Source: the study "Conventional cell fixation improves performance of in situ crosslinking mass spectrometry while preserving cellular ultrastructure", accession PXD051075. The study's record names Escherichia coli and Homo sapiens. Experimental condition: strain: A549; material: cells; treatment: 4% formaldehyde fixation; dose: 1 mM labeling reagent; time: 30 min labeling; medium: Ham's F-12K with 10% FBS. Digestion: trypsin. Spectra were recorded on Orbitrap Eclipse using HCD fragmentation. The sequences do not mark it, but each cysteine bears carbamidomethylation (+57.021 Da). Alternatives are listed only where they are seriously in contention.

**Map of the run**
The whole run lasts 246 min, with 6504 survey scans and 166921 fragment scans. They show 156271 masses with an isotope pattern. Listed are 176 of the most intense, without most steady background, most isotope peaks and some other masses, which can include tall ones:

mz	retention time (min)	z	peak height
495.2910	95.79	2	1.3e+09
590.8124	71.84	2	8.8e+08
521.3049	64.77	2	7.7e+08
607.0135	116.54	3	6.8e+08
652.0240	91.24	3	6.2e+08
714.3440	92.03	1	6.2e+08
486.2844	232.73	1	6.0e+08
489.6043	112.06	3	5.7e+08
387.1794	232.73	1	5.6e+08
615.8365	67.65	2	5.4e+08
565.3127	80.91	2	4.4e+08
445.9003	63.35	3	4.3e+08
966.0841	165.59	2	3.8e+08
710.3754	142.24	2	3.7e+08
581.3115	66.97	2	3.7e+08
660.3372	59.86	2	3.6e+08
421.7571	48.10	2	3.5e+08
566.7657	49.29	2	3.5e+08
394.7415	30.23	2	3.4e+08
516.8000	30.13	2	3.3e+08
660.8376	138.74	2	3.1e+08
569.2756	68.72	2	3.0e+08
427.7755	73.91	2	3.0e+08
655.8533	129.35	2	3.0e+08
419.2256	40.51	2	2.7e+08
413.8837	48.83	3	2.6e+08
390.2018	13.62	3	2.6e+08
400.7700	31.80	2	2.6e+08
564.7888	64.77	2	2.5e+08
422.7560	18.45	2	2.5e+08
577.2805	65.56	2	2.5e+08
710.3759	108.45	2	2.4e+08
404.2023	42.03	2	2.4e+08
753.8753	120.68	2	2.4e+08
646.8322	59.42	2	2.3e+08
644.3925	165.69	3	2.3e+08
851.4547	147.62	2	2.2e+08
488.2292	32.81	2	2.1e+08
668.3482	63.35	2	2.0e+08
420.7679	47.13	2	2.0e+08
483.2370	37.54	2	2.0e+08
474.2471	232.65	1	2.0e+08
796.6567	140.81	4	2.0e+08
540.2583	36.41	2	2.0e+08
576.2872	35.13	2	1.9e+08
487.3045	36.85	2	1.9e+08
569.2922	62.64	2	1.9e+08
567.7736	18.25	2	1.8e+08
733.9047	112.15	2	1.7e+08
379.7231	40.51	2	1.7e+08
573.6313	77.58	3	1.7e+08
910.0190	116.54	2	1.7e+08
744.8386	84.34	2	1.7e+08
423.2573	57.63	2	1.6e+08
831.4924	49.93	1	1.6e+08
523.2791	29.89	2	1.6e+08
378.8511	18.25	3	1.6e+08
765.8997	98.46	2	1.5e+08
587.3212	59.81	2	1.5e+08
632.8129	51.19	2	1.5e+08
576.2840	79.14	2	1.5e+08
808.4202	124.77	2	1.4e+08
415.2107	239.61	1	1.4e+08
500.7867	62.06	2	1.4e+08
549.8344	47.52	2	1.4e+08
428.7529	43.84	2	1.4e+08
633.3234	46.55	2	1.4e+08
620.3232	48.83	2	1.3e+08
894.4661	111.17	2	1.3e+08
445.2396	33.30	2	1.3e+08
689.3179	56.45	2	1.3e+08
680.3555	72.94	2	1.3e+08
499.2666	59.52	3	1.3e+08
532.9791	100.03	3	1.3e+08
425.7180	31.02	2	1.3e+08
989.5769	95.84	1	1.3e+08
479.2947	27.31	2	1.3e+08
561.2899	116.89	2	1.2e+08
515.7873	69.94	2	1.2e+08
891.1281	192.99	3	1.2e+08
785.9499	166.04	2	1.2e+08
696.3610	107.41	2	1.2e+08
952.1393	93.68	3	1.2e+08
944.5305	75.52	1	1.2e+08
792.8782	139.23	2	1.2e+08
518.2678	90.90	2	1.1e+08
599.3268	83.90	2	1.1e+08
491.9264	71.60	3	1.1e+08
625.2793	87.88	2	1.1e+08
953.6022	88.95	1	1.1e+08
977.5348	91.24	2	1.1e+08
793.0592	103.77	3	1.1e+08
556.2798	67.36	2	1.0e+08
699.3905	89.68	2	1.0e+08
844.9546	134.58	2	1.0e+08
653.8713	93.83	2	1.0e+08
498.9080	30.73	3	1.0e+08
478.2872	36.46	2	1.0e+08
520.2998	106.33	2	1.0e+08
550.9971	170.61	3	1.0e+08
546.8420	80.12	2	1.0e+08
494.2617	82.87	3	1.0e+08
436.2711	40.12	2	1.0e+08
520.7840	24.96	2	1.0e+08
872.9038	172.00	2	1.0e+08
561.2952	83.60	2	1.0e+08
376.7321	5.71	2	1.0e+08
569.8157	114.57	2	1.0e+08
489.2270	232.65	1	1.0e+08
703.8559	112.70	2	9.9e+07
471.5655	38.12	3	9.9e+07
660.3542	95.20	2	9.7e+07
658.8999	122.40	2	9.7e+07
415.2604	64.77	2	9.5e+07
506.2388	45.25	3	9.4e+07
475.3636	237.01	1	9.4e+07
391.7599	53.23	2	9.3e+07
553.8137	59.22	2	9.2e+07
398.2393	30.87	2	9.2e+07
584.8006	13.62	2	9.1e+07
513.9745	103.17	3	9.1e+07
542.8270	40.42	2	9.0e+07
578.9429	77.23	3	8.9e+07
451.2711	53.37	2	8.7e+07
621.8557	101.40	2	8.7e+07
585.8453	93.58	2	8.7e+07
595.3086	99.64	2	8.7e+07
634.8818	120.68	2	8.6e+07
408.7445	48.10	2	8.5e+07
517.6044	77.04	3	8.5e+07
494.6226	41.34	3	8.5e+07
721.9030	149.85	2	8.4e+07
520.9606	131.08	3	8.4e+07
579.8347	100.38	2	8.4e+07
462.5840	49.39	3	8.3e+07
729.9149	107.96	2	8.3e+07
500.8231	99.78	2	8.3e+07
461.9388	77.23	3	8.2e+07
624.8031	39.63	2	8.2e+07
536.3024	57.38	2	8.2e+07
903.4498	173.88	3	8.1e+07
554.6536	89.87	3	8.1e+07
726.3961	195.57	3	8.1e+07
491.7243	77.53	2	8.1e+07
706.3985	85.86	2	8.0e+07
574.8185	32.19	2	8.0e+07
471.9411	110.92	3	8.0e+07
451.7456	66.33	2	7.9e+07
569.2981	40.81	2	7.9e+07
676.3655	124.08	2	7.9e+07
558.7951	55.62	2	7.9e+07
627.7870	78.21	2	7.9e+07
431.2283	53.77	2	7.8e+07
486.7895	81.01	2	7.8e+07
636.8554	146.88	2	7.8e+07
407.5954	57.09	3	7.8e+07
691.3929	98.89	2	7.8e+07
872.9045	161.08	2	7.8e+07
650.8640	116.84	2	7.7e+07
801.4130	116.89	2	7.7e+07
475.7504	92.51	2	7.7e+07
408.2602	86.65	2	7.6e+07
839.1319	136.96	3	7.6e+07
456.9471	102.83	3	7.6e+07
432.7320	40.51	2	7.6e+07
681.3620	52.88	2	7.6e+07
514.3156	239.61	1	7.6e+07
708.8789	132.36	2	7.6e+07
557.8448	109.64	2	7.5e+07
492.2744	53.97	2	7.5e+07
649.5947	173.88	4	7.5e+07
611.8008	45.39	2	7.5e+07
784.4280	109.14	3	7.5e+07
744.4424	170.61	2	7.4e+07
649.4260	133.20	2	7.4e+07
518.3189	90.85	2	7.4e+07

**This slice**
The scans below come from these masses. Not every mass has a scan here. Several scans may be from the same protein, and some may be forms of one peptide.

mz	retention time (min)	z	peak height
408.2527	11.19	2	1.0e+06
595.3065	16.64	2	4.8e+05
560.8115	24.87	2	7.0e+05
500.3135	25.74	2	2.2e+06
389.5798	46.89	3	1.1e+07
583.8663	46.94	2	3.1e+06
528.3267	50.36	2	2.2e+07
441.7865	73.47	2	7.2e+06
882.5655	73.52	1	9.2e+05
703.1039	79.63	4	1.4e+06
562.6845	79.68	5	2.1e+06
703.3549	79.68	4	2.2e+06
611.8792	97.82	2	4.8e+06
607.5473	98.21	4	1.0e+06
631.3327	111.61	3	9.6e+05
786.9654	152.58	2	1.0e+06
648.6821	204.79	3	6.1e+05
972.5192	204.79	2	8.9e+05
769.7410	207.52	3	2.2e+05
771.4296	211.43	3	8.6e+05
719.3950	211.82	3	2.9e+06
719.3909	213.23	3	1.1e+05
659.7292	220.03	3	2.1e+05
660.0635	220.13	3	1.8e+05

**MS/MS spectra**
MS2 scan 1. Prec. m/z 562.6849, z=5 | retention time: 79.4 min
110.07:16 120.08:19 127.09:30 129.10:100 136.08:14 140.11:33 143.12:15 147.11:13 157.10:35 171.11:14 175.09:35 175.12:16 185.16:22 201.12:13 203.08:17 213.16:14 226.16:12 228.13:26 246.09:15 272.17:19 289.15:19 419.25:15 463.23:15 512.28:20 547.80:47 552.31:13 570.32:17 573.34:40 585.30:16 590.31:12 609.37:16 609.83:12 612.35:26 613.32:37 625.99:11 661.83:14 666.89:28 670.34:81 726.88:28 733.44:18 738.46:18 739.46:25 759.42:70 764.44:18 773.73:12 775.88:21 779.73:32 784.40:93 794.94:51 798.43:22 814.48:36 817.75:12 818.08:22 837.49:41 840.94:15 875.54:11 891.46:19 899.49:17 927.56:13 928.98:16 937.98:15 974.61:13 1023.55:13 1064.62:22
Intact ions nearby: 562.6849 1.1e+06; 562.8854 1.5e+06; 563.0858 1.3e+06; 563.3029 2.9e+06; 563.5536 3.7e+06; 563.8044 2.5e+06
Peptide call: GVAM[Oxidation]NPVEHPFGGGNHQHIGK[Propionyl]PSTIR (0.35)
From: Large ribosomal subunit protein uL2 (RPL8, P62917), if the peptide is right
Fragment annotation: 175.12 [y1]; 573.34 [y5]; 814.48 [y7]; 927.56 [y8]; 1064.62 [y9]; 157.10 [b2]; 228.13 [b3]; 129.10 [a2]; 463.23 [PVEH internal]; 110.07 [Imm-H]; 120.08 [Imm-F]

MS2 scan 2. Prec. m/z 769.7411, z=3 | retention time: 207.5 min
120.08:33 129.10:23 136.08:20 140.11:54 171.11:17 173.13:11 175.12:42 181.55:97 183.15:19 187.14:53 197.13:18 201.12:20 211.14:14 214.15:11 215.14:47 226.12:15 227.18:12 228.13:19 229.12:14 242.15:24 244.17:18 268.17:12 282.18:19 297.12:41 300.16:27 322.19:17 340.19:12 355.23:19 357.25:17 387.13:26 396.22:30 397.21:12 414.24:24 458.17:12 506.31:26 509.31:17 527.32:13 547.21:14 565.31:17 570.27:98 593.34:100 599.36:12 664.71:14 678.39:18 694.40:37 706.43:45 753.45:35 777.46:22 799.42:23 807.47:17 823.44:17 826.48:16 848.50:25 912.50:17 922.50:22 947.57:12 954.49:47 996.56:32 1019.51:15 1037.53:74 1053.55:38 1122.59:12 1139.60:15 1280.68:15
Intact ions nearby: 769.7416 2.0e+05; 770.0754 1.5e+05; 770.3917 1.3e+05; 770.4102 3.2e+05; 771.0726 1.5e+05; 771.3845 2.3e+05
Peptide call: LGELSDK[Propionyl]IGSTIDDTISK[Propionyl]FR (0.90)
From: Clathrin interactor 1 (CLINT1, Q14677)
Fragment annotation: 175.12 [y1]; 322.19 [y2]; 506.31 [y3]; 593.34 [y4]; 706.43 [y5]; 807.47 [y6]; 922.50 [y7]; 1037.53 [y8]; 171.11 [b2]; 300.16 [b3]; 799.42 [b7]; 912.50 [b8]; 1019.51 [y8-18]; 1139.60 [b11-18]; 355.23 [K[Propionyl]IG internal]; 120.08 [Imm-F]

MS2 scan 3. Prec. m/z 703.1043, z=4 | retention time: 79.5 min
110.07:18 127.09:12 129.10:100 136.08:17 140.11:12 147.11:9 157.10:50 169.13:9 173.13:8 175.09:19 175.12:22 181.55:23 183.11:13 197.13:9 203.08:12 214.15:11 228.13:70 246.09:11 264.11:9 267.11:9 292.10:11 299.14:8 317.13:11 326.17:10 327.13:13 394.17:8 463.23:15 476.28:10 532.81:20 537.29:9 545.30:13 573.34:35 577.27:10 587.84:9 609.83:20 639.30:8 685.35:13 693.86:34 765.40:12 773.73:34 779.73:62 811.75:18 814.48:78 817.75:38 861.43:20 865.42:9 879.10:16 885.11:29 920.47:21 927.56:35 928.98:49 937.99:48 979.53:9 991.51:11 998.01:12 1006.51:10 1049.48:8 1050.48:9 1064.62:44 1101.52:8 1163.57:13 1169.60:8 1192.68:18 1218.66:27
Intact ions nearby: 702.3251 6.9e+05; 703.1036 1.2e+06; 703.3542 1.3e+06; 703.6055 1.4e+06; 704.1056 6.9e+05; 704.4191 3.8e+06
Peptide call: GVAMNPVEHPFGGGNH[Oxidation]QHIGK[Propionyl]PSTIR (0.20) or GVAM[Oxidation]NPVEHPFGGGNHQHIGK[Propionyl]PSTIR (0.15)
The doubt is over which residue is modified.
From: Large ribosomal subunit protein uL2 (RPL8, P62917), if the peptide is right
Fragment annotation (best match): 175.12 [y1]; 476.28 [y4]; 573.34 [y5]; 814.48 [y7]; 927.56 [y8]; 1064.62 [y9]; 532.81 [y9^2]; 1192.68 [y10]; 937.99 [y17^2]; 1006.51 [y18^2]; 779.73 [y21^3]; 817.75 [y22^3]; 861.43 [y23^3]; 885.11 [y24^3]; 157.10 [b2]; 228.13 [b3]; 879.10 [b25^3]; 587.84 [y10-18^2]; 928.98 [y17-18^2]; 998.01 [y18-17^2]; 129.10 [a2]; 169.13 [PV-28 internal]; 175.09 [AM-28 internal]; 197.13 [PV internal]; 203.08 [AM internal]; 246.09 [MN internal]; 267.11 [EH internal]; 317.13 [AMN internal]; 326.17 [PVE internal]; 463.23 [PVEH internal]; 110.07 [Imm-H]

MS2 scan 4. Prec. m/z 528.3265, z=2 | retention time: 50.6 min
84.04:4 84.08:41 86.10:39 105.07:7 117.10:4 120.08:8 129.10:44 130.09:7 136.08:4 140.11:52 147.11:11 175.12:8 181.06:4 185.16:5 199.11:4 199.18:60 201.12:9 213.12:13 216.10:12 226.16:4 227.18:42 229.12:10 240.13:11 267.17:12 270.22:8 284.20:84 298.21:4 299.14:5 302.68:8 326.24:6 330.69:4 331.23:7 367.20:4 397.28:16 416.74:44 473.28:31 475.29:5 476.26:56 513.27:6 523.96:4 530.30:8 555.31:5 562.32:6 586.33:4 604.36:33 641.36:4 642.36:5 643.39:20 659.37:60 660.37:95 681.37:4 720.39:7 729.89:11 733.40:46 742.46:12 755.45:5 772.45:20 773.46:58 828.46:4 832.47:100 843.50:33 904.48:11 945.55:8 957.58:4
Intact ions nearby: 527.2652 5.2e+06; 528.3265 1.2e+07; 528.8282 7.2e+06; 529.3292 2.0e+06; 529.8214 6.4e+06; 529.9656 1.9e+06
Peptide call: VK[Propionyl]LPSGSK[Propionyl]K (0.90)
From: Large ribosomal subunit protein uL2 (RPL8, P62917)
Fragment annotation: 147.11 [y1]; 331.23 [y2]; 475.29 [y4]; 562.32 [y5]; 659.37 [y6]; 772.45 [y7]; 284.20 [b2]; 397.28 [b3]; 129.10 [y1-18]; 130.09 [y1-17]; 641.36 [y6-18]; 267.17 [b2-17]; 513.27 [PSGSK[Propionyl] internal]; 84.08 [Imm-K-17]; 86.10 [Imm-L/I]

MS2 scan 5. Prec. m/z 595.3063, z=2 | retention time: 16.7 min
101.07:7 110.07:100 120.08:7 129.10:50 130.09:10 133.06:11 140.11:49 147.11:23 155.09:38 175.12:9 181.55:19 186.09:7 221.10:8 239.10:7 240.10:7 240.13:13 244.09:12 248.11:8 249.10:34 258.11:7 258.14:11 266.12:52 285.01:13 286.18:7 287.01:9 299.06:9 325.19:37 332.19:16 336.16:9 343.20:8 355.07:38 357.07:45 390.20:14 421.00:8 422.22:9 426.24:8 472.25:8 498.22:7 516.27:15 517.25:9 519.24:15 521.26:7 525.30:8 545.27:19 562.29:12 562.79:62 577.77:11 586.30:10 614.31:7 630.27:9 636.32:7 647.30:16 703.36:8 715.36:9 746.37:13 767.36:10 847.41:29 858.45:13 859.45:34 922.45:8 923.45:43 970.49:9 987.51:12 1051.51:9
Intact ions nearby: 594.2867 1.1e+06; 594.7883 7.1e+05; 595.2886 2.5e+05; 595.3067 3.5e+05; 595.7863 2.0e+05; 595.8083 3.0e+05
Peptide call: GTK[Propionyl]TVQEKEN (0.90)
From: Large ribosomal subunit protein uL2 (RPL8, P62917)
Fragment annotation: 133.06 [y1]; 390.20 [y3]; 519.24 [y4]; 647.30 [y5]; 746.37 [y6]; 847.41 [y7]; 516.27 [y8^2]; 343.20 [b3]; 244.09 [y2-18]; 630.27 [y5-17]; 325.19 [b3-18]; 426.24 [b4-18]; 525.30 [b5-18]; 586.30 [prec-18^2]; 101.07 [Imm-Q]

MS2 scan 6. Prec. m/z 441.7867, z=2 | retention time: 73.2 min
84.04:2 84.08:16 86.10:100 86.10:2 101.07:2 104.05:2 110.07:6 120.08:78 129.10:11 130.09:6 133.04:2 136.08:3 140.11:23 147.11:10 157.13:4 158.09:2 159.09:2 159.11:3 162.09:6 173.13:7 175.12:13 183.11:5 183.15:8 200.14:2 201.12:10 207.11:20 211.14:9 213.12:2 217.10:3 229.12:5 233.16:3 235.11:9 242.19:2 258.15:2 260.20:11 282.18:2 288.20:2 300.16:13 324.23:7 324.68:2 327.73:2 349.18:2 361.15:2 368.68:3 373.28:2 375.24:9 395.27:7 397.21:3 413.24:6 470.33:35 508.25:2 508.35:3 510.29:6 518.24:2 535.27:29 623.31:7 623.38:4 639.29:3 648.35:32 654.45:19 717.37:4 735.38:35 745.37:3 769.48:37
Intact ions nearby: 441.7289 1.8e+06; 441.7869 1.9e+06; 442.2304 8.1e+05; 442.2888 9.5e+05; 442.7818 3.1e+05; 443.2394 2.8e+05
Peptide call: IDK[Propionyl]PILK (0.90)
From: Large ribosomal subunit protein uL2 (RPL8, P62917) (or a close relative)
Fragment annotation: 147.11 [y1]; 260.20 [y2]; 373.28 [y3]; 470.33 [y4]; 654.45 [y5]; 327.73 [y5^2]; 769.48 [y6]; 229.12 [b2]; 413.24 [b3]; 510.29 [b4]; 623.38 [b5]; 129.10 [y1-18]; 130.09 [y1-17]; 242.19 [y2-18]; 201.12 [a2]; 324.23 [PIL internal]; 395.27 [K[Propionyl]PI internal]; 397.21 [DK[Propionyl]P internal]; 508.35 [K[Propionyl]PIL internal]; 84.08 [Imm-K-17]; 86.10 [Imm-L/I]

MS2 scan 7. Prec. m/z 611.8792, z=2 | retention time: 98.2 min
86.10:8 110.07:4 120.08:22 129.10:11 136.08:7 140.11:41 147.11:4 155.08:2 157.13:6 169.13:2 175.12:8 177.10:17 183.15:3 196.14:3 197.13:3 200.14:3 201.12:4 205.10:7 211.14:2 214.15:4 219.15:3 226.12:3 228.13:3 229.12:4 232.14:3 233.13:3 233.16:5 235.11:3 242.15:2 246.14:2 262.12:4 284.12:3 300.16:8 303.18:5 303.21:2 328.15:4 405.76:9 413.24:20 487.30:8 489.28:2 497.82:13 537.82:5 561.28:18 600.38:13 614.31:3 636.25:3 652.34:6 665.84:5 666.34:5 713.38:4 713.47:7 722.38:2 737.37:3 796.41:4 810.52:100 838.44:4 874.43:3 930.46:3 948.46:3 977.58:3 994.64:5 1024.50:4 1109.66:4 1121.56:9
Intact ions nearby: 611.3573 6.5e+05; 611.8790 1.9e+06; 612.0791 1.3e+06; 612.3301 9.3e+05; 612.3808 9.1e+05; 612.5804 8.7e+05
Relative to scan 6, the neutral mass is about 340.18 Da heavier. Recurring here: that scan's b2 and b3. Shifted by that mass: scan 6's y1 to 487.30 (y4 here), y2 to 600.38 (y5 here), y3 to 713.47 (y6 here), y4 to 810.52 (y7 here), y5 to 994.64 (y8 here).
Peptide call: IDK[Propionyl]PILK[Propionyl]AGR (0.90)
From: Large ribosomal subunit protein uL2 (RPL8, P62917)
Fragment annotation: 175.12 [y1]; 232.14 [y2]; 303.18 [y3]; 487.30 [y4]; 600.38 [y5]; 713.47 [y6]; 810.52 [y7]; 405.76 [y7^2]; 994.64 [y8]; 497.82 [y8^2]; 1109.66 [y9]; 229.12 [b2]; 413.24 [b3]; 201.12 [a2]; 183.15 [PI-28 internal]; 211.14 [PI internal]; 300.16 [DK[Propionyl] internal]; 86.10 [Imm-L/I]

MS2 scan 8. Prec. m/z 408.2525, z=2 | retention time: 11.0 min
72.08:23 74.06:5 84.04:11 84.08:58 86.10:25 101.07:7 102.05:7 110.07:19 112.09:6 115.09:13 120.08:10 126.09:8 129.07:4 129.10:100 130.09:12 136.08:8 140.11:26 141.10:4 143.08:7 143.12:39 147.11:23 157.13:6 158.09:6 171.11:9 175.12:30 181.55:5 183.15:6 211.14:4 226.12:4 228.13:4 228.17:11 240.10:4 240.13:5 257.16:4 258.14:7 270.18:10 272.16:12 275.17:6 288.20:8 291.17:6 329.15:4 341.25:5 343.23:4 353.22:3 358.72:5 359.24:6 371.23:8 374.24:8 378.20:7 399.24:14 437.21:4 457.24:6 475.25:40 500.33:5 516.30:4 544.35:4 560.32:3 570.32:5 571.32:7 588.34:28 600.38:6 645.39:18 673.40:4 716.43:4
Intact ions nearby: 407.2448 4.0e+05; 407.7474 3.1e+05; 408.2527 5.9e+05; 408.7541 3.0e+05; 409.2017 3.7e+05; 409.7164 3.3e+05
Peptide call: VKLPSGSK (0.99)
From: Large ribosomal subunit protein uL2 (RPL8, P62917)
Fragment annotation: 147.11 [y1]; 291.17 [y3]; 378.20 [y4]; 475.25 [y5]; 588.34 [y6]; 716.43 [y7]; 358.72 [y7^2]; 228.17 [b2]; 341.25 [b3]; 129.10 [y1-18]; 130.09 [y1-17]; 457.24 [y5-18]; 570.32 [y6-18]; 211.14 [b2-17]; 329.15 [PSGS internal]; 72.08 [Imm-V]; 84.08 [Imm-K-17]; 86.10 [Imm-L/I]

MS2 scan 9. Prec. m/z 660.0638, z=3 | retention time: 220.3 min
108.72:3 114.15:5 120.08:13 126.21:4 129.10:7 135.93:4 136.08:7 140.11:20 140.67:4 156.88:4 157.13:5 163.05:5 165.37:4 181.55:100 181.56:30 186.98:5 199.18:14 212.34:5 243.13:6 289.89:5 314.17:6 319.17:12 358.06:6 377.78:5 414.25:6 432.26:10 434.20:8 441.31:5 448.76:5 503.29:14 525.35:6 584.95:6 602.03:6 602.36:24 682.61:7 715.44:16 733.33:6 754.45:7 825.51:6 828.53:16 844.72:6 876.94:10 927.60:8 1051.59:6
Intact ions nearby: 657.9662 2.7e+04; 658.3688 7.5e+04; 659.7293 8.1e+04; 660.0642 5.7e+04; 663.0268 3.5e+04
Peptide call: QGELPLVK[Propionyl]EVLLVALGSR with an M+1 precursor (0.40)
From: Cleavage and polyadenylation specificity factor subunit 1 (CPSF1, Q10570), if the peptide is right
Fragment annotation: 319.17 [y3]; 432.26 [y4]; 503.29 [y5]; 602.36 [y6]; 715.44 [y7]; 828.53 [y8]; 927.60 [y9]; 414.25 [y4-18]

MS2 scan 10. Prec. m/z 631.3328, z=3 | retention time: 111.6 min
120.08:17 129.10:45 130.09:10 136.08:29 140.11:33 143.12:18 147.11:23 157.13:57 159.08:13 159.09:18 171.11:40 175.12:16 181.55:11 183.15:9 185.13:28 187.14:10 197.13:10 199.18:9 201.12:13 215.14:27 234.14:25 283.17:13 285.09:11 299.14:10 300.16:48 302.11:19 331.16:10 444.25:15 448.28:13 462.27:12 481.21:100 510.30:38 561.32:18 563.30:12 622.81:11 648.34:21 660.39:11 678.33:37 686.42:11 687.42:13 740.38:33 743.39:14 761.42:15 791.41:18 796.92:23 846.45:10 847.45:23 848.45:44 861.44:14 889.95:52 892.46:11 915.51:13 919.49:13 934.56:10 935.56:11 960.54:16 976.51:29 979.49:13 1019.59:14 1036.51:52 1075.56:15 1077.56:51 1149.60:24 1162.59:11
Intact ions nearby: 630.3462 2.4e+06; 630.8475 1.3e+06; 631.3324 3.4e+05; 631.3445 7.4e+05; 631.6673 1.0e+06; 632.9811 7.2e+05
Peptide call: LGELSDKIGSTIDDTISK (0.99)
From: Clathrin interactor 1 (CLINT1, Q14677)
Fragment annotation: 147.11 [y1]; 234.14 [y2]; 448.28 [y4]; 563.30 [y5]; 678.33 [y6]; 791.41 [y7]; 892.46 [y8]; 979.49 [y9]; 1036.51 [y10]; 1149.60 [y11]; 740.38 [y14^2]; 796.92 [y15^2]; 861.44 [y16^2]; 889.95 [y17^2]; 171.11 [b2]; 300.16 [b3]; 743.39 [b7]; 129.10 [y1-18]; 130.09 [y1-17]; 143.12 [a2]; 331.16 [SDK internal]; 444.25 [LSDK internal]

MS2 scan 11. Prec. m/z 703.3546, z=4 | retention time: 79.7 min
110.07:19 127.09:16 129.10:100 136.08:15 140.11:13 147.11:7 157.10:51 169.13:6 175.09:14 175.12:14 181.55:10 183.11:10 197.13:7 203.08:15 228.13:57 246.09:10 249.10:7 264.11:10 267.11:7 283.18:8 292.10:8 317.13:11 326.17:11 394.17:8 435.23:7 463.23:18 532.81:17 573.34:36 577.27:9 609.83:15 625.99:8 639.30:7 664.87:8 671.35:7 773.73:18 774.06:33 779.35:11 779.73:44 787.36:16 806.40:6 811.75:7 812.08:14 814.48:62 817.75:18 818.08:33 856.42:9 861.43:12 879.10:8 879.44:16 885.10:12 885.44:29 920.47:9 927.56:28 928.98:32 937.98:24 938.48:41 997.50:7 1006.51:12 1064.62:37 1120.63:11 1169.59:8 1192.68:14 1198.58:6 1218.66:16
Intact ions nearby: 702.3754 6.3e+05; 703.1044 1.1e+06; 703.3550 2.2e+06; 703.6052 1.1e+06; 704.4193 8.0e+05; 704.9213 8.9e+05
Peptide call: GVAMNPVEHPFGGGNH[Oxidation]QHIGK[Propionyl]PSTIR with an M+1 precursor (0.20) or GVAM[Oxidation]NPVEHPFGGGNHQHIGK[Propionyl]PSTIR with an M+1 precursor (0.15)
The doubt is over which residue is modified.
From: Large ribosomal subunit protein uL2 (RPL8, P62917), if the peptide is right
Fragment annotation (best match): 175.12 [y1]; 573.34 [y5]; 814.48 [y7]; 927.56 [y8]; 1064.62 [y9]; 532.81 [y9^2]; 1192.68 [y10]; 937.98 [y17^2]; 1006.51 [y18^2]; 671.35 [y18^3]; 779.73 [y21^3]; 817.75 [y22^3]; 861.43 [y23^3]; 885.10 [y24^3]; 157.10 [b2]; 228.13 [b3]; 879.10 [b25^3]; 928.98 [y17-18^2]; 997.50 [y18-18^2]; 129.10 [a2]; 169.13 [PV-28 internal]; 175.09 [AM-28 internal]; 197.13 [PV internal]; 203.08 [AM internal]; 246.09 [MN internal]; 249.10 [EH-18 internal]; 267.11 [EH internal]; 317.13 [AMN internal]; 326.17 [PVE internal]; 463.23 [PVEH internal]; 110.07 [Imm-H]; 818.08 [y22^3 isotope]; 879.44 [b25^3 isotope]; 885.44 [y24^3 isotope]; 938.48 [y17^2 isotope]

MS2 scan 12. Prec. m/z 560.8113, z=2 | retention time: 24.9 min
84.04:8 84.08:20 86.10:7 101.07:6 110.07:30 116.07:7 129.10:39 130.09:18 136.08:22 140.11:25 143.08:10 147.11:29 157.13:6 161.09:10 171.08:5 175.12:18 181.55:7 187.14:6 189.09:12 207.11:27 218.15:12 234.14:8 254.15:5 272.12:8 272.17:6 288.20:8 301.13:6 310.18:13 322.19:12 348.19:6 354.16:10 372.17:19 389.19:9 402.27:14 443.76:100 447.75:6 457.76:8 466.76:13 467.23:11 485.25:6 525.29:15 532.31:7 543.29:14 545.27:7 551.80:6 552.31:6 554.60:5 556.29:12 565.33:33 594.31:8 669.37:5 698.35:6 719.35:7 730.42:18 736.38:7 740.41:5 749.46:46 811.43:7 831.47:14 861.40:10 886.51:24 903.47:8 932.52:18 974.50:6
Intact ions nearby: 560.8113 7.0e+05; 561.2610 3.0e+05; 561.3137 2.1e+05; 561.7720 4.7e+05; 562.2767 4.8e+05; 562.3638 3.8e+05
Peptide call: AYHK[Propionyl]YK[Propionyl]AK (0.90)
From: Large ribosomal subunit protein uL2 (RPL8, P62917)
Fragment annotation: 147.11 [y1]; 218.15 [y2]; 402.27 [y3]; 565.33 [y4]; 749.46 [y5]; 886.51 [y6]; 443.76 [y6^2]; 525.29 [y7^2]; 372.17 [b3]; 556.29 [b4]; 719.35 [b5]; 903.47 [b6]; 974.50 [b7]; 129.10 [y1-18]; 130.09 [y1-17]; 354.16 [b3-18]; 207.11 [a2]; 301.13 [YH internal]; 322.19 [HK[Propionyl] internal]; 348.19 [K[Propionyl]Y internal]; 485.25 [YHK[Propionyl] internal]; 532.31 [K[Propionyl]YK[Propionyl] internal]; 669.37 [HK[Propionyl]YK[Propionyl] internal]; 84.08 [Imm-K-17]; 110.07 [Imm-H]; 136.08 [Imm-Y]

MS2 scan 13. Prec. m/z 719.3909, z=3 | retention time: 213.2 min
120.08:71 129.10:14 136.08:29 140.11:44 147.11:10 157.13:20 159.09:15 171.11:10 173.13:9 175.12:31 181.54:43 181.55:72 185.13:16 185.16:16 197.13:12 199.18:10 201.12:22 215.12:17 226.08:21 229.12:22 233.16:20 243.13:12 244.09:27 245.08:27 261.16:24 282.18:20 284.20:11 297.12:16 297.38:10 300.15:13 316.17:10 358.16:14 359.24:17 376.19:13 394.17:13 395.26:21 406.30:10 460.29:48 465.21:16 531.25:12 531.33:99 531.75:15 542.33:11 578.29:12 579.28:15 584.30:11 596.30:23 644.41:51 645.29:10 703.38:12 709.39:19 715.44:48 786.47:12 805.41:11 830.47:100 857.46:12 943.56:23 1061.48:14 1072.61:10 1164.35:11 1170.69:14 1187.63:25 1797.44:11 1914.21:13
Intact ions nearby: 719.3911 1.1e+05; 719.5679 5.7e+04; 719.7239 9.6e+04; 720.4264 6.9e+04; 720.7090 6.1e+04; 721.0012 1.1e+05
Peptide call: ENAPAIIFIDEIDAIATK[Propionyl]R (0.90)
From: 26S proteasome regulatory subunit 6B (PSMC4, P43686)
Fragment annotation: 175.12 [y1]; 359.24 [y2]; 460.29 [y3]; 531.33 [y4]; 644.41 [y5]; 715.44 [y6]; 830.47 [y7]; 943.56 [y8]; 1072.61 [y9]; 1187.63 [y10]; 244.09 [b2]; 596.30 [b6]; 709.39 [b7]; 226.08 [b2-18]; 297.12 [b3-18]; 394.17 [b4-18]; 465.21 [b5-18]; 578.29 [b6-18]; 579.28 [b6-17]; 157.13 [AI-28 internal]; 185.13 [AI internal]; 201.12 [ID-28 internal]; 229.12 [ID internal]; 233.16 [IF-28 internal]; 243.13 [EI internal]; 245.08 [DE internal]; 261.16 [IF internal]; 282.18 [PAI internal]; 300.15 [IDA internal]; 358.16 [IDE internal]; 376.19 [FID internal]; 395.26 [PAII internal]; 542.33 [PAIIF internal]; 120.08 [Imm-F]

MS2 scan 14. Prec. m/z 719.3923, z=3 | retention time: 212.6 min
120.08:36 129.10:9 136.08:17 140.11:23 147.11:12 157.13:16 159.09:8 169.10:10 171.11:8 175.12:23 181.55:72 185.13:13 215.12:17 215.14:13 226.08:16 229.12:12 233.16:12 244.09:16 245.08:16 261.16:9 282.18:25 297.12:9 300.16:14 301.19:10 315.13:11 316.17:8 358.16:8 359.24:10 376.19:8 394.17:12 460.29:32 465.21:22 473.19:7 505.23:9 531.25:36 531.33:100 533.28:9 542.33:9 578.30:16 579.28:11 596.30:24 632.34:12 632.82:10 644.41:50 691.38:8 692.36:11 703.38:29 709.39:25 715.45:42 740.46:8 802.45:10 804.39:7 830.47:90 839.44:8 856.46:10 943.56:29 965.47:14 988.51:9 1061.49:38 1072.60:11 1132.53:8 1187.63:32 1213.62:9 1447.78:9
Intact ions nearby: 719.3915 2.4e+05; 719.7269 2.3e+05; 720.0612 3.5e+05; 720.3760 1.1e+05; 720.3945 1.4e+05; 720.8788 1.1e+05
Same precursor as scan 13. Recurring here: that scan's y3, y4, y5, y6, y7, y8, y9 and y10.
Peptide call: ENAPAIIFIDEIDAIATK[Propionyl]R (0.90)
From: 26S proteasome regulatory subunit 6B (PSMC4, P43686)
Fragment annotation: 175.12 [y1]; 359.24 [y2]; 460.29 [y3]; 531.33 [y4]; 644.41 [y5]; 715.45 [y6]; 830.47 [y7]; 943.56 [y8]; 1072.60 [y9]; 1187.63 [y10]; 1447.78 [y12]; 244.09 [b2]; 315.13 [b3]; 596.30 [b6]; 709.39 [b7]; 856.46 [b8]; 1213.62 [b11]; 226.08 [b2-18]; 297.12 [b3-18]; 394.17 [b4-18]; 465.21 [b5-18]; 578.30 [b6-18]; 579.28 [b6-17]; 691.38 [b7-18]; 692.36 [b7-17]; 839.44 [b8-17]; 157.13 [AI-28 internal]; 169.10 [AP internal]; 185.13 [AI internal]; 229.12 [ID internal]; 233.16 [IF-28 internal]; 245.08 [DE internal]; 261.16 [IF internal]; 282.18 [PAI internal]; 300.16 [IDA internal]; 358.16 [IDE internal]; 376.19 [FID internal]; 473.19 [DEID internal]; 505.23 [FIDE internal]; 542.33 [PAIIF internal]; 120.08 [Imm-F]

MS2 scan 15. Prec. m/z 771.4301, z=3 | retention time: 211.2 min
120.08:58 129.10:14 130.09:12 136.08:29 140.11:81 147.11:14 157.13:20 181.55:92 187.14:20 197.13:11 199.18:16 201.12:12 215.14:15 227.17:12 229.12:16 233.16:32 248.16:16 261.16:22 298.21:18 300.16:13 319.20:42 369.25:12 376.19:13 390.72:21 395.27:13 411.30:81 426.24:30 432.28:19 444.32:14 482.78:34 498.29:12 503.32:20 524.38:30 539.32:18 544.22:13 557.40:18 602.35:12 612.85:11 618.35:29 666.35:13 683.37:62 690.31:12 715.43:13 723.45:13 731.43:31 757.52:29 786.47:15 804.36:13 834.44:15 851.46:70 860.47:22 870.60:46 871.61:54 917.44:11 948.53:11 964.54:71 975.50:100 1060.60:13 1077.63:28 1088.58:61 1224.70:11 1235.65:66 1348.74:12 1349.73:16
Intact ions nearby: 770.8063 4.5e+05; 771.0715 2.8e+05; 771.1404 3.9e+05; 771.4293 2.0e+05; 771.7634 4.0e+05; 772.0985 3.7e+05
Peptide call: LAK[Propionyl]ENAPAIIFIDEIDAIATK (0.40)
From: 26S proteasome regulatory subunit 6B (PSMC4, P43686), if the peptide is right
Fragment annotation: 147.11 [y1]; 248.16 [y2]; 319.20 [y3]; 432.28 [y4]; 503.32 [y5]; 618.35 [y6]; 731.43 [y7]; 860.47 [y8]; 975.50 [y9]; 1088.58 [y10]; 1235.65 [y11]; 1348.74 [y12]; 369.25 [b3]; 498.29 [b4]; 683.37 [b6]; 390.72 [b7^2]; 851.46 [b8]; 426.24 [b8^2]; 964.54 [b9]; 482.78 [b9^2]; 1077.63 [b10]; 539.32 [b10^2]; 1224.70 [b11]; 612.85 [b11^2]; 129.10 [y1-18]; 130.09 [y1-17]; 666.35 [b6-17]; 834.44 [b8-17]; 1060.60 [b10-17]; 157.13 [a2]; 199.18 [II-28 internal]; 201.12 [ID-28 internal]; 227.17 [II internal]; 229.12 [ID internal]; 233.16 [IF-28 internal]; 261.16 [IF internal]; 298.21 [AII internal]; 300.16 [IDA internal]; 376.19 [FID internal]; 395.27 [PAII internal]; 120.08 [Imm-F]; 1349.73 [y12 isotope]

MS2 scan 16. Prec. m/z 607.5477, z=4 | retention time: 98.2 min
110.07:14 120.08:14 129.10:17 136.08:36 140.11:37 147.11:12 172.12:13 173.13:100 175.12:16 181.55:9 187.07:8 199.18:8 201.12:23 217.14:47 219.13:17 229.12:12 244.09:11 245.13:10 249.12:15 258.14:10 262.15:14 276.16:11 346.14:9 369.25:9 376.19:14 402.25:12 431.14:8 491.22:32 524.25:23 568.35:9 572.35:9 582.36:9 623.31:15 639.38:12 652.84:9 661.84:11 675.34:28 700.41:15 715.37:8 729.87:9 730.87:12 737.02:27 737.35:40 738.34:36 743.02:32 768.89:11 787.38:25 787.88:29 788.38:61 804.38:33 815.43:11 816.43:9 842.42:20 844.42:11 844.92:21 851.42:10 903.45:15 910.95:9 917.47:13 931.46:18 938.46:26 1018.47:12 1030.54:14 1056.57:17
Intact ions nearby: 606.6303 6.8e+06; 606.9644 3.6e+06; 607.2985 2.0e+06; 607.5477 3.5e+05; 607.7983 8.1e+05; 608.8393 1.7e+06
Peptide call: SLENYHFVDEHGK[Propionyl]DQGINIR (0.85)
From: Clathrin interactor 1 (CLINT1, Q14677)
Fragment annotation: 175.12 [y1]; 402.25 [y3]; 572.35 [y5]; 700.41 [y6]; 815.43 [y7]; 1056.57 [y9]; 661.84 [y11^2]; 768.89 [y13^2]; 842.42 [y14^2]; 910.95 [y15^2]; 743.02 [y18^3]; 201.12 [b2]; 652.84 [y11-18^2]; 173.13 [a2]; 110.07 [Imm-H]; 120.08 [Imm-F]; 136.08 [Imm-Y]

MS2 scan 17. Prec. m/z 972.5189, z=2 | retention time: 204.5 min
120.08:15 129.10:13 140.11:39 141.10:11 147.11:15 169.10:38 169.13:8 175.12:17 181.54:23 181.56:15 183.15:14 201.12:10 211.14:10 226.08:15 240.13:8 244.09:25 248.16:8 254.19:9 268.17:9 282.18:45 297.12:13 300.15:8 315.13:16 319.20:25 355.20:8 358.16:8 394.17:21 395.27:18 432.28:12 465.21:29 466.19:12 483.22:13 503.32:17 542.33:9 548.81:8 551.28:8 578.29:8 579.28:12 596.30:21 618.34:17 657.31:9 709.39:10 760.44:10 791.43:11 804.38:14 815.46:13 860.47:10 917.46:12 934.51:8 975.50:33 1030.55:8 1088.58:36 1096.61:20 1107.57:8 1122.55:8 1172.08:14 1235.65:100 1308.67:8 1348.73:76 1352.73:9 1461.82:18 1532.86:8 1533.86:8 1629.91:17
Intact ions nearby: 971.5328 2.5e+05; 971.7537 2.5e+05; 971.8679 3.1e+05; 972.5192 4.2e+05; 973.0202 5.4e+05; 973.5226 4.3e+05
Relative to scan 13, the neutral mass is about 212.13 Da lighter. The peaks in common include that scan's b2, b6 and b7. Shifted by that mass: that scan's y2 to 147.11 (y1 here), y3 to 248.16 (y2 here), y4 to 319.20 (y3 here), y5 to 432.28 (y4 here), y6 to 503.32 (y5 here).
Peptide call: ENAPAIIFIDEIDAIATK (0.99)
From: 26S proteasome regulatory subunit 6B (PSMC4, P43686)
Fragment annotation: 147.11 [y1]; 248.16 [y2]; 319.20 [y3]; 432.28 [y4]; 503.32 [y5]; 618.34 [y6]; 860.47 [y8]; 975.50 [y9]; 1088.58 [y10]; 1235.65 [y11]; 1348.73 [y12]; 1461.82 [y13]; 1532.86 [y14]; 1629.91 [y15]; 815.46 [y15^2]; 244.09 [b2]; 315.13 [b3]; 483.22 [b5]; 596.30 [b6]; 709.39 [b7]; 129.10 [y1-18]; 226.08 [b2-18]; 297.12 [b3-18]; 394.17 [b4-18]; 465.21 [b5-18]; 466.19 [b5-17]; 578.29 [b6-18]; 579.28 [b6-17]; 1308.67 [b12-18]; 141.10 [AP-28 internal]; 169.10 [AP internal]; 240.13 [APA internal]; 282.18 [PAI internal]; 300.15 [IDA internal]; 358.16 [IDE internal]; 395.27 [PAII internal]; 542.33 [PAIIF internal]; 120.08 [Imm-F]; 1533.86 [y14 isotope]

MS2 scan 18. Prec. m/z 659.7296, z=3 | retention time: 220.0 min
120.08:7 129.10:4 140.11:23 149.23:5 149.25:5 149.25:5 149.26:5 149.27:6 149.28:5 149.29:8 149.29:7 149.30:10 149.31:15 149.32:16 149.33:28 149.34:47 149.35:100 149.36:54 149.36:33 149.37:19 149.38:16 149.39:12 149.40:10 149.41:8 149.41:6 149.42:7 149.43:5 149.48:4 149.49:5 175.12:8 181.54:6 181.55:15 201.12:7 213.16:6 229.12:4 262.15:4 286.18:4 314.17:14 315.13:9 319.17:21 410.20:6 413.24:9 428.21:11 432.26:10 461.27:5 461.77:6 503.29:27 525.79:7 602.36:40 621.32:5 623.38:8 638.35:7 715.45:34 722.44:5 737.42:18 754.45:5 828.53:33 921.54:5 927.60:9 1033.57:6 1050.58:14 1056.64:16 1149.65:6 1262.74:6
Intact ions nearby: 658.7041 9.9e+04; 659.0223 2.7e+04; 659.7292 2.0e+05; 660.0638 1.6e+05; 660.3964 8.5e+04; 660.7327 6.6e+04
Peptide call: QGELPLVK[Propionyl]EVLLVALGSR (0.90)
From: Cleavage and polyadenylation specificity factor subunit 1 (CPSF1, Q10570)
Fragment annotation: 175.12 [y1]; 262.15 [y2]; 319.17 [y3]; 432.26 [y4]; 503.29 [y5]; 602.36 [y6]; 715.45 [y7]; 828.53 [y8]; 927.60 [y9]; 1056.64 [y10]; 315.13 [b3]; 428.21 [b4]; 638.35 [b6]; 737.42 [b7]; 921.54 [b8]; 461.27 [b8^2]; 1050.58 [b9]; 525.79 [b9^2]; 1149.65 [b10]; 1262.74 [b11]; 410.20 [b4-18]; 621.32 [b6-17]; 1033.57 [b9-17]; 413.24 [VK[Propionyl]E internal]; 623.38 [PLVK[Propionyl]E internal]; 722.44 [PLVK[Propionyl]EV internal]; 461.77 [b8^2 isotope]

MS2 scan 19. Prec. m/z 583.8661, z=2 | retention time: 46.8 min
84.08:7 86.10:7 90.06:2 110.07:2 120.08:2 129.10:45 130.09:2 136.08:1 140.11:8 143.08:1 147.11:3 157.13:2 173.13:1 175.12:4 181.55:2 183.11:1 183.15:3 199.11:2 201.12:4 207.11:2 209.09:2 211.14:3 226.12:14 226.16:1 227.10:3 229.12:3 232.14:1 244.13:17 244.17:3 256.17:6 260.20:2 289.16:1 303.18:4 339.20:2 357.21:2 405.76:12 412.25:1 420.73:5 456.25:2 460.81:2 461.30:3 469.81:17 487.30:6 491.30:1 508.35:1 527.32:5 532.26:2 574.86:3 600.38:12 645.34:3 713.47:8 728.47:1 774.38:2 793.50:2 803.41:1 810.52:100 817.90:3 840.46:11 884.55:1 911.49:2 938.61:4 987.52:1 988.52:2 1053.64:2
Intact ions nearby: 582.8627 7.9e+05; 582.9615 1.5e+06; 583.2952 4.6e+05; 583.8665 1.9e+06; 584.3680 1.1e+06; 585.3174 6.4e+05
Against scan 7, this peptide measures about 56.03 Da lighter. Shared peaks include that scan's y1, y2, y3, y4, y5, y6, y7 and y7^2. Moved by the same mass, divided by the ion's charge: that scan's b3 to 357.21, y8 to 938.61, y8^2 to 469.81, y9 to 1053.64.
Peptide call: IDKPILK[Propionyl]AGR (0.90)
From: Large ribosomal subunit protein uL2 (RPL8, P62917)
Fragment annotation: 175.12 [y1]; 232.14 [y2]; 303.18 [y3]; 487.30 [y4]; 600.38 [y5]; 713.47 [y6]; 810.52 [y7]; 405.76 [y7^2]; 938.61 [y8]; 469.81 [y8^2]; 1053.64 [y9]; 527.32 [y9^2]; 229.12 [b2]; 357.21 [b3]; 793.50 [y7-17]; 461.30 [y8-17^2]; 339.20 [b3-18]; 201.12 [a2]; 574.86 [prec-18^2]; 183.15 [PI-28 internal]; 211.14 [PI internal]; 226.16 [KP internal]; 244.13 [DK internal]; 256.17 [K[Propionyl]A internal]; 508.35 [PILK[Propionyl] internal]; 84.08 [Imm-K-17]; 86.10 [Imm-L/I]

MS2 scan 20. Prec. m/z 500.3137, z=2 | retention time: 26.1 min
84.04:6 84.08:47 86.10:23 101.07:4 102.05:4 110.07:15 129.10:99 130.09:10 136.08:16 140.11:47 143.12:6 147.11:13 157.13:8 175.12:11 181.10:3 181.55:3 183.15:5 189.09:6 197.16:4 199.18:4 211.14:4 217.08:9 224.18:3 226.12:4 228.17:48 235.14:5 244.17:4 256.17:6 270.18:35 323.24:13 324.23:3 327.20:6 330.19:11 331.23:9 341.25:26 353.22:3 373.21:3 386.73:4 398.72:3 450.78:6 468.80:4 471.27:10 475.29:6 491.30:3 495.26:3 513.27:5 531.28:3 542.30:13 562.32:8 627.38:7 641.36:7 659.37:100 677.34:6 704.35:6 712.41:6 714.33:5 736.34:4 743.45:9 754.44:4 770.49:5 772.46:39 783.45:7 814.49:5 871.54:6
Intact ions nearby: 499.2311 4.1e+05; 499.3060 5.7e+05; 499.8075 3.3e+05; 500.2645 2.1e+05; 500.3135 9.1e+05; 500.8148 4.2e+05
Compared with scan 4, the neutral mass is about 56.03 Da lighter. The peaks in common include scan 4's y1, y2, y4, y5, y6 and y7. Moved by the same mass: scan 4's b2 to 228.17, b3 to 341.25.
Peptide call: VKLPSGSK[Propionyl]K (0.90)
From: Large ribosomal subunit protein uL2 (RPL8, P62917)
Fragment annotation: 147.11 [y1]; 331.23 [y2]; 475.29 [y4]; 562.32 [y5]; 659.37 [y6]; 330.19 [y6^2]; 772.46 [y7]; 386.73 [y7^2]; 450.78 [y8^2]; 228.17 [b2]; 341.25 [b3]; 129.10 [y1-18]; 130.09 [y1-17]; 641.36 [y6-18]; 754.44 [y7-18]; 211.14 [b2-17]; 323.24 [b3-18]; 324.23 [b3-17]; 513.27 [PSGSK[Propionyl] internal]; 84.08 [Imm-K-17]; 86.10 [Imm-L/I]

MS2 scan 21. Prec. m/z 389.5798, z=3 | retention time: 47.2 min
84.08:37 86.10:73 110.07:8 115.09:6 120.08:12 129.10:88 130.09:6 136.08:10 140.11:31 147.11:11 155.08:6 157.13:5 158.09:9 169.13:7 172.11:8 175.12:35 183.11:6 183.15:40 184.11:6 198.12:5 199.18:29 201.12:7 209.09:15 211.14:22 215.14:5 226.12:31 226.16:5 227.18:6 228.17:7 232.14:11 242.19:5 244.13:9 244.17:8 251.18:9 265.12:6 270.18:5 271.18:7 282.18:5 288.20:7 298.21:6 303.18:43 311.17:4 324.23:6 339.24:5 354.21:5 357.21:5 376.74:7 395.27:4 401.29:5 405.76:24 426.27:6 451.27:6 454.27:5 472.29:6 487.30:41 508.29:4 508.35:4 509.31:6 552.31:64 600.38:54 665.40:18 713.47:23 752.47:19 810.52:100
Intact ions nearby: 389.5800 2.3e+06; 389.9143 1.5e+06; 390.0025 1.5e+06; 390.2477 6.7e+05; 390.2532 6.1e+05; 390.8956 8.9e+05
Same neutral mass as scan 19, in a different charge state and at about the same time. The peaks in common include scan 19's y1, y2, y3, y4, y5, y6, y7 and y7^2.
Peptide call: IDKPILK[Propionyl]AGR (0.90)
From: Large ribosomal subunit protein uL2 (RPL8, P62917)
Fragment annotation: 175.12 [y1]; 232.14 [y2]; 303.18 [y3]; 487.30 [y4]; 600.38 [y5]; 713.47 [y6]; 810.52 [y7]; 405.76 [y7^2]; 357.21 [b3]; 454.27 [b4]; 158.09 [y1-17]; 201.12 [a2]; 426.27 [a4]; 324.23 [PIL internal]; 339.24 [KPI internal]; 508.35 [PILK[Propionyl] internal]; 84.08 [Imm-K-17]; 86.10 [Imm-L/I]

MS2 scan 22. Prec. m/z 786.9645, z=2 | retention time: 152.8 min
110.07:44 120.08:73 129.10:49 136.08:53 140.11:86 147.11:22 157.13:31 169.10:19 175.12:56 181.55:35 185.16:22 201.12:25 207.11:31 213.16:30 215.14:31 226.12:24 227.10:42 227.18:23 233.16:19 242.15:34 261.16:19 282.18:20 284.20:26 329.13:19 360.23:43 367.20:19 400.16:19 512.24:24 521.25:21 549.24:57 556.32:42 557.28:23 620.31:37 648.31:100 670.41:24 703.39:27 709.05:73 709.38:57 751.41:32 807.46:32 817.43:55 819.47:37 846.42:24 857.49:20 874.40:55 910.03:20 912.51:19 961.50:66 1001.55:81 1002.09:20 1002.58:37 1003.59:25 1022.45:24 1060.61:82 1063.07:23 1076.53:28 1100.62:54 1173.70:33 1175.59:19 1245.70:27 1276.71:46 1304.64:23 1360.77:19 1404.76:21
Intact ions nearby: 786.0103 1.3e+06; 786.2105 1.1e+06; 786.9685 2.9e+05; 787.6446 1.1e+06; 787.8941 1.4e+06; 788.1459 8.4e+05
Peptide call: LVFLVK[Propionyl]NFPVGQR (0.90)
From: Cleavage and polyadenylation specificity factor subunit 1 (CPSF1, Q10570)
Fragment annotation: 175.12 [y1]; 556.32 [y5]; 703.39 [y6]; 817.43 [y7]; 1001.55 [y8]; 1100.62 [y9]; 1360.77 [y11]; 213.16 [b2]; 360.23 [b3]; 185.16 [a2]; 120.08 [Imm-F]

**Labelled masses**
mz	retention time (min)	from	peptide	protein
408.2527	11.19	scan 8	VKLPSGSK	RPL8
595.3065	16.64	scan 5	GTK[Propionyl]TVQEKEN	RPL8
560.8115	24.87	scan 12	AYHK[Propionyl]YK[Propionyl]AK	RPL8
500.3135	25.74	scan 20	VKLPSGSK[Propionyl]K	RPL8
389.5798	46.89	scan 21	IDKPILK[Propionyl]AGR	RPL8
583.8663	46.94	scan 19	IDKPILK[Propionyl]AGR	RPL8
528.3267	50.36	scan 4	VK[Propionyl]LPSGSK[Propionyl]K	RPL8
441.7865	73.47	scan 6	IDK[Propionyl]PILK	RPL8 (or a close relative)
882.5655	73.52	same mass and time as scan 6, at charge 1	IDK[Propionyl]PILK	RPL8 (or a close relative)
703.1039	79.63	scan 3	GVAMNPVEHPFGGGNH[Oxidation]QHIGK[Propionyl]PSTIR (only a guess)	RPL8, if the peptide is right
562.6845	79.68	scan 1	GVAM[Oxidation]NPVEHPFGGGNHQHIGK[Propionyl]PSTIR (only a guess)	RPL8, if the peptide is right
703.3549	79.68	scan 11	GVAMNPVEHPFGGGNH[Oxidation]QHIGK[Propionyl]PSTIR with an M+1 precursor (only a guess)	RPL8, if the peptide is right
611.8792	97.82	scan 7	IDK[Propionyl]PILK[Propionyl]AGR	RPL8
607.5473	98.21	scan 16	SLENYHFVDEHGK[Propionyl]DQGINIR	CLINT1
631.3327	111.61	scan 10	LGELSDKIGSTIDDTISK	CLINT1
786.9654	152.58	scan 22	LVFLVK[Propionyl]NFPVGQR	CPSF1
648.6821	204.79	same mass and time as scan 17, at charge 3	ENAPAIIFIDEIDAIATK	PSMC4
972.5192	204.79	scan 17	ENAPAIIFIDEIDAIATK	PSMC4
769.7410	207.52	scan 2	LGELSDK[Propionyl]IGSTIDDTISK[Propionyl]FR	CLINT1
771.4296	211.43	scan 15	LAK[Propionyl]ENAPAIIFIDEIDAIATK (only a guess)	PSMC4, if the peptide is right
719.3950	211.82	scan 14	ENAPAIIFIDEIDAIATK[Propionyl]R	PSMC4
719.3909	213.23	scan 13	ENAPAIIFIDEIDAIATK[Propionyl]R	PSMC4
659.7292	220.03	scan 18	QGELPLVK[Propionyl]EVLLVALGSR	CPSF1
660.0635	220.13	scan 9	QGELPLVK[Propionyl]EVLLVALGSR with an M+1 precursor (only a guess)	CPSF1, if the peptide is right

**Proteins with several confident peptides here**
- Scans 2, 10 and 16: 3 peptides of Clathrin interactor 1 (CLINT1, Q14677). These scans cover residues 110-129 and 201-220 of its 625 residues.
- Scans 4, 5, 6, 7, 8, 12, 19, 20 and 21: 6 peptides of Large ribosomal subunit protein uL2 (RPL8, P62917). These scans cover residues 148-156, 175-192 and 248-257 of its 257 residues. 1 of the peptides could also come from a close relative. Scans 1, 3 and 11 may belong here too.
- Scans 13, 14 and 17: 2 peptides of 26S proteasome regulatory subunit 6B (PSMC4, P43686). These scans cover residues 256-274 of its 418 residues. Scan 15 may belong here too.
- Scans 18 and 22: 2 peptides of Cleavage and polyadenylation specificity factor subunit 1 (CPSF1, Q10570). These scans cover residues 804-816 and 840-857 of its 1443 residues. Scan 9 may belong here too.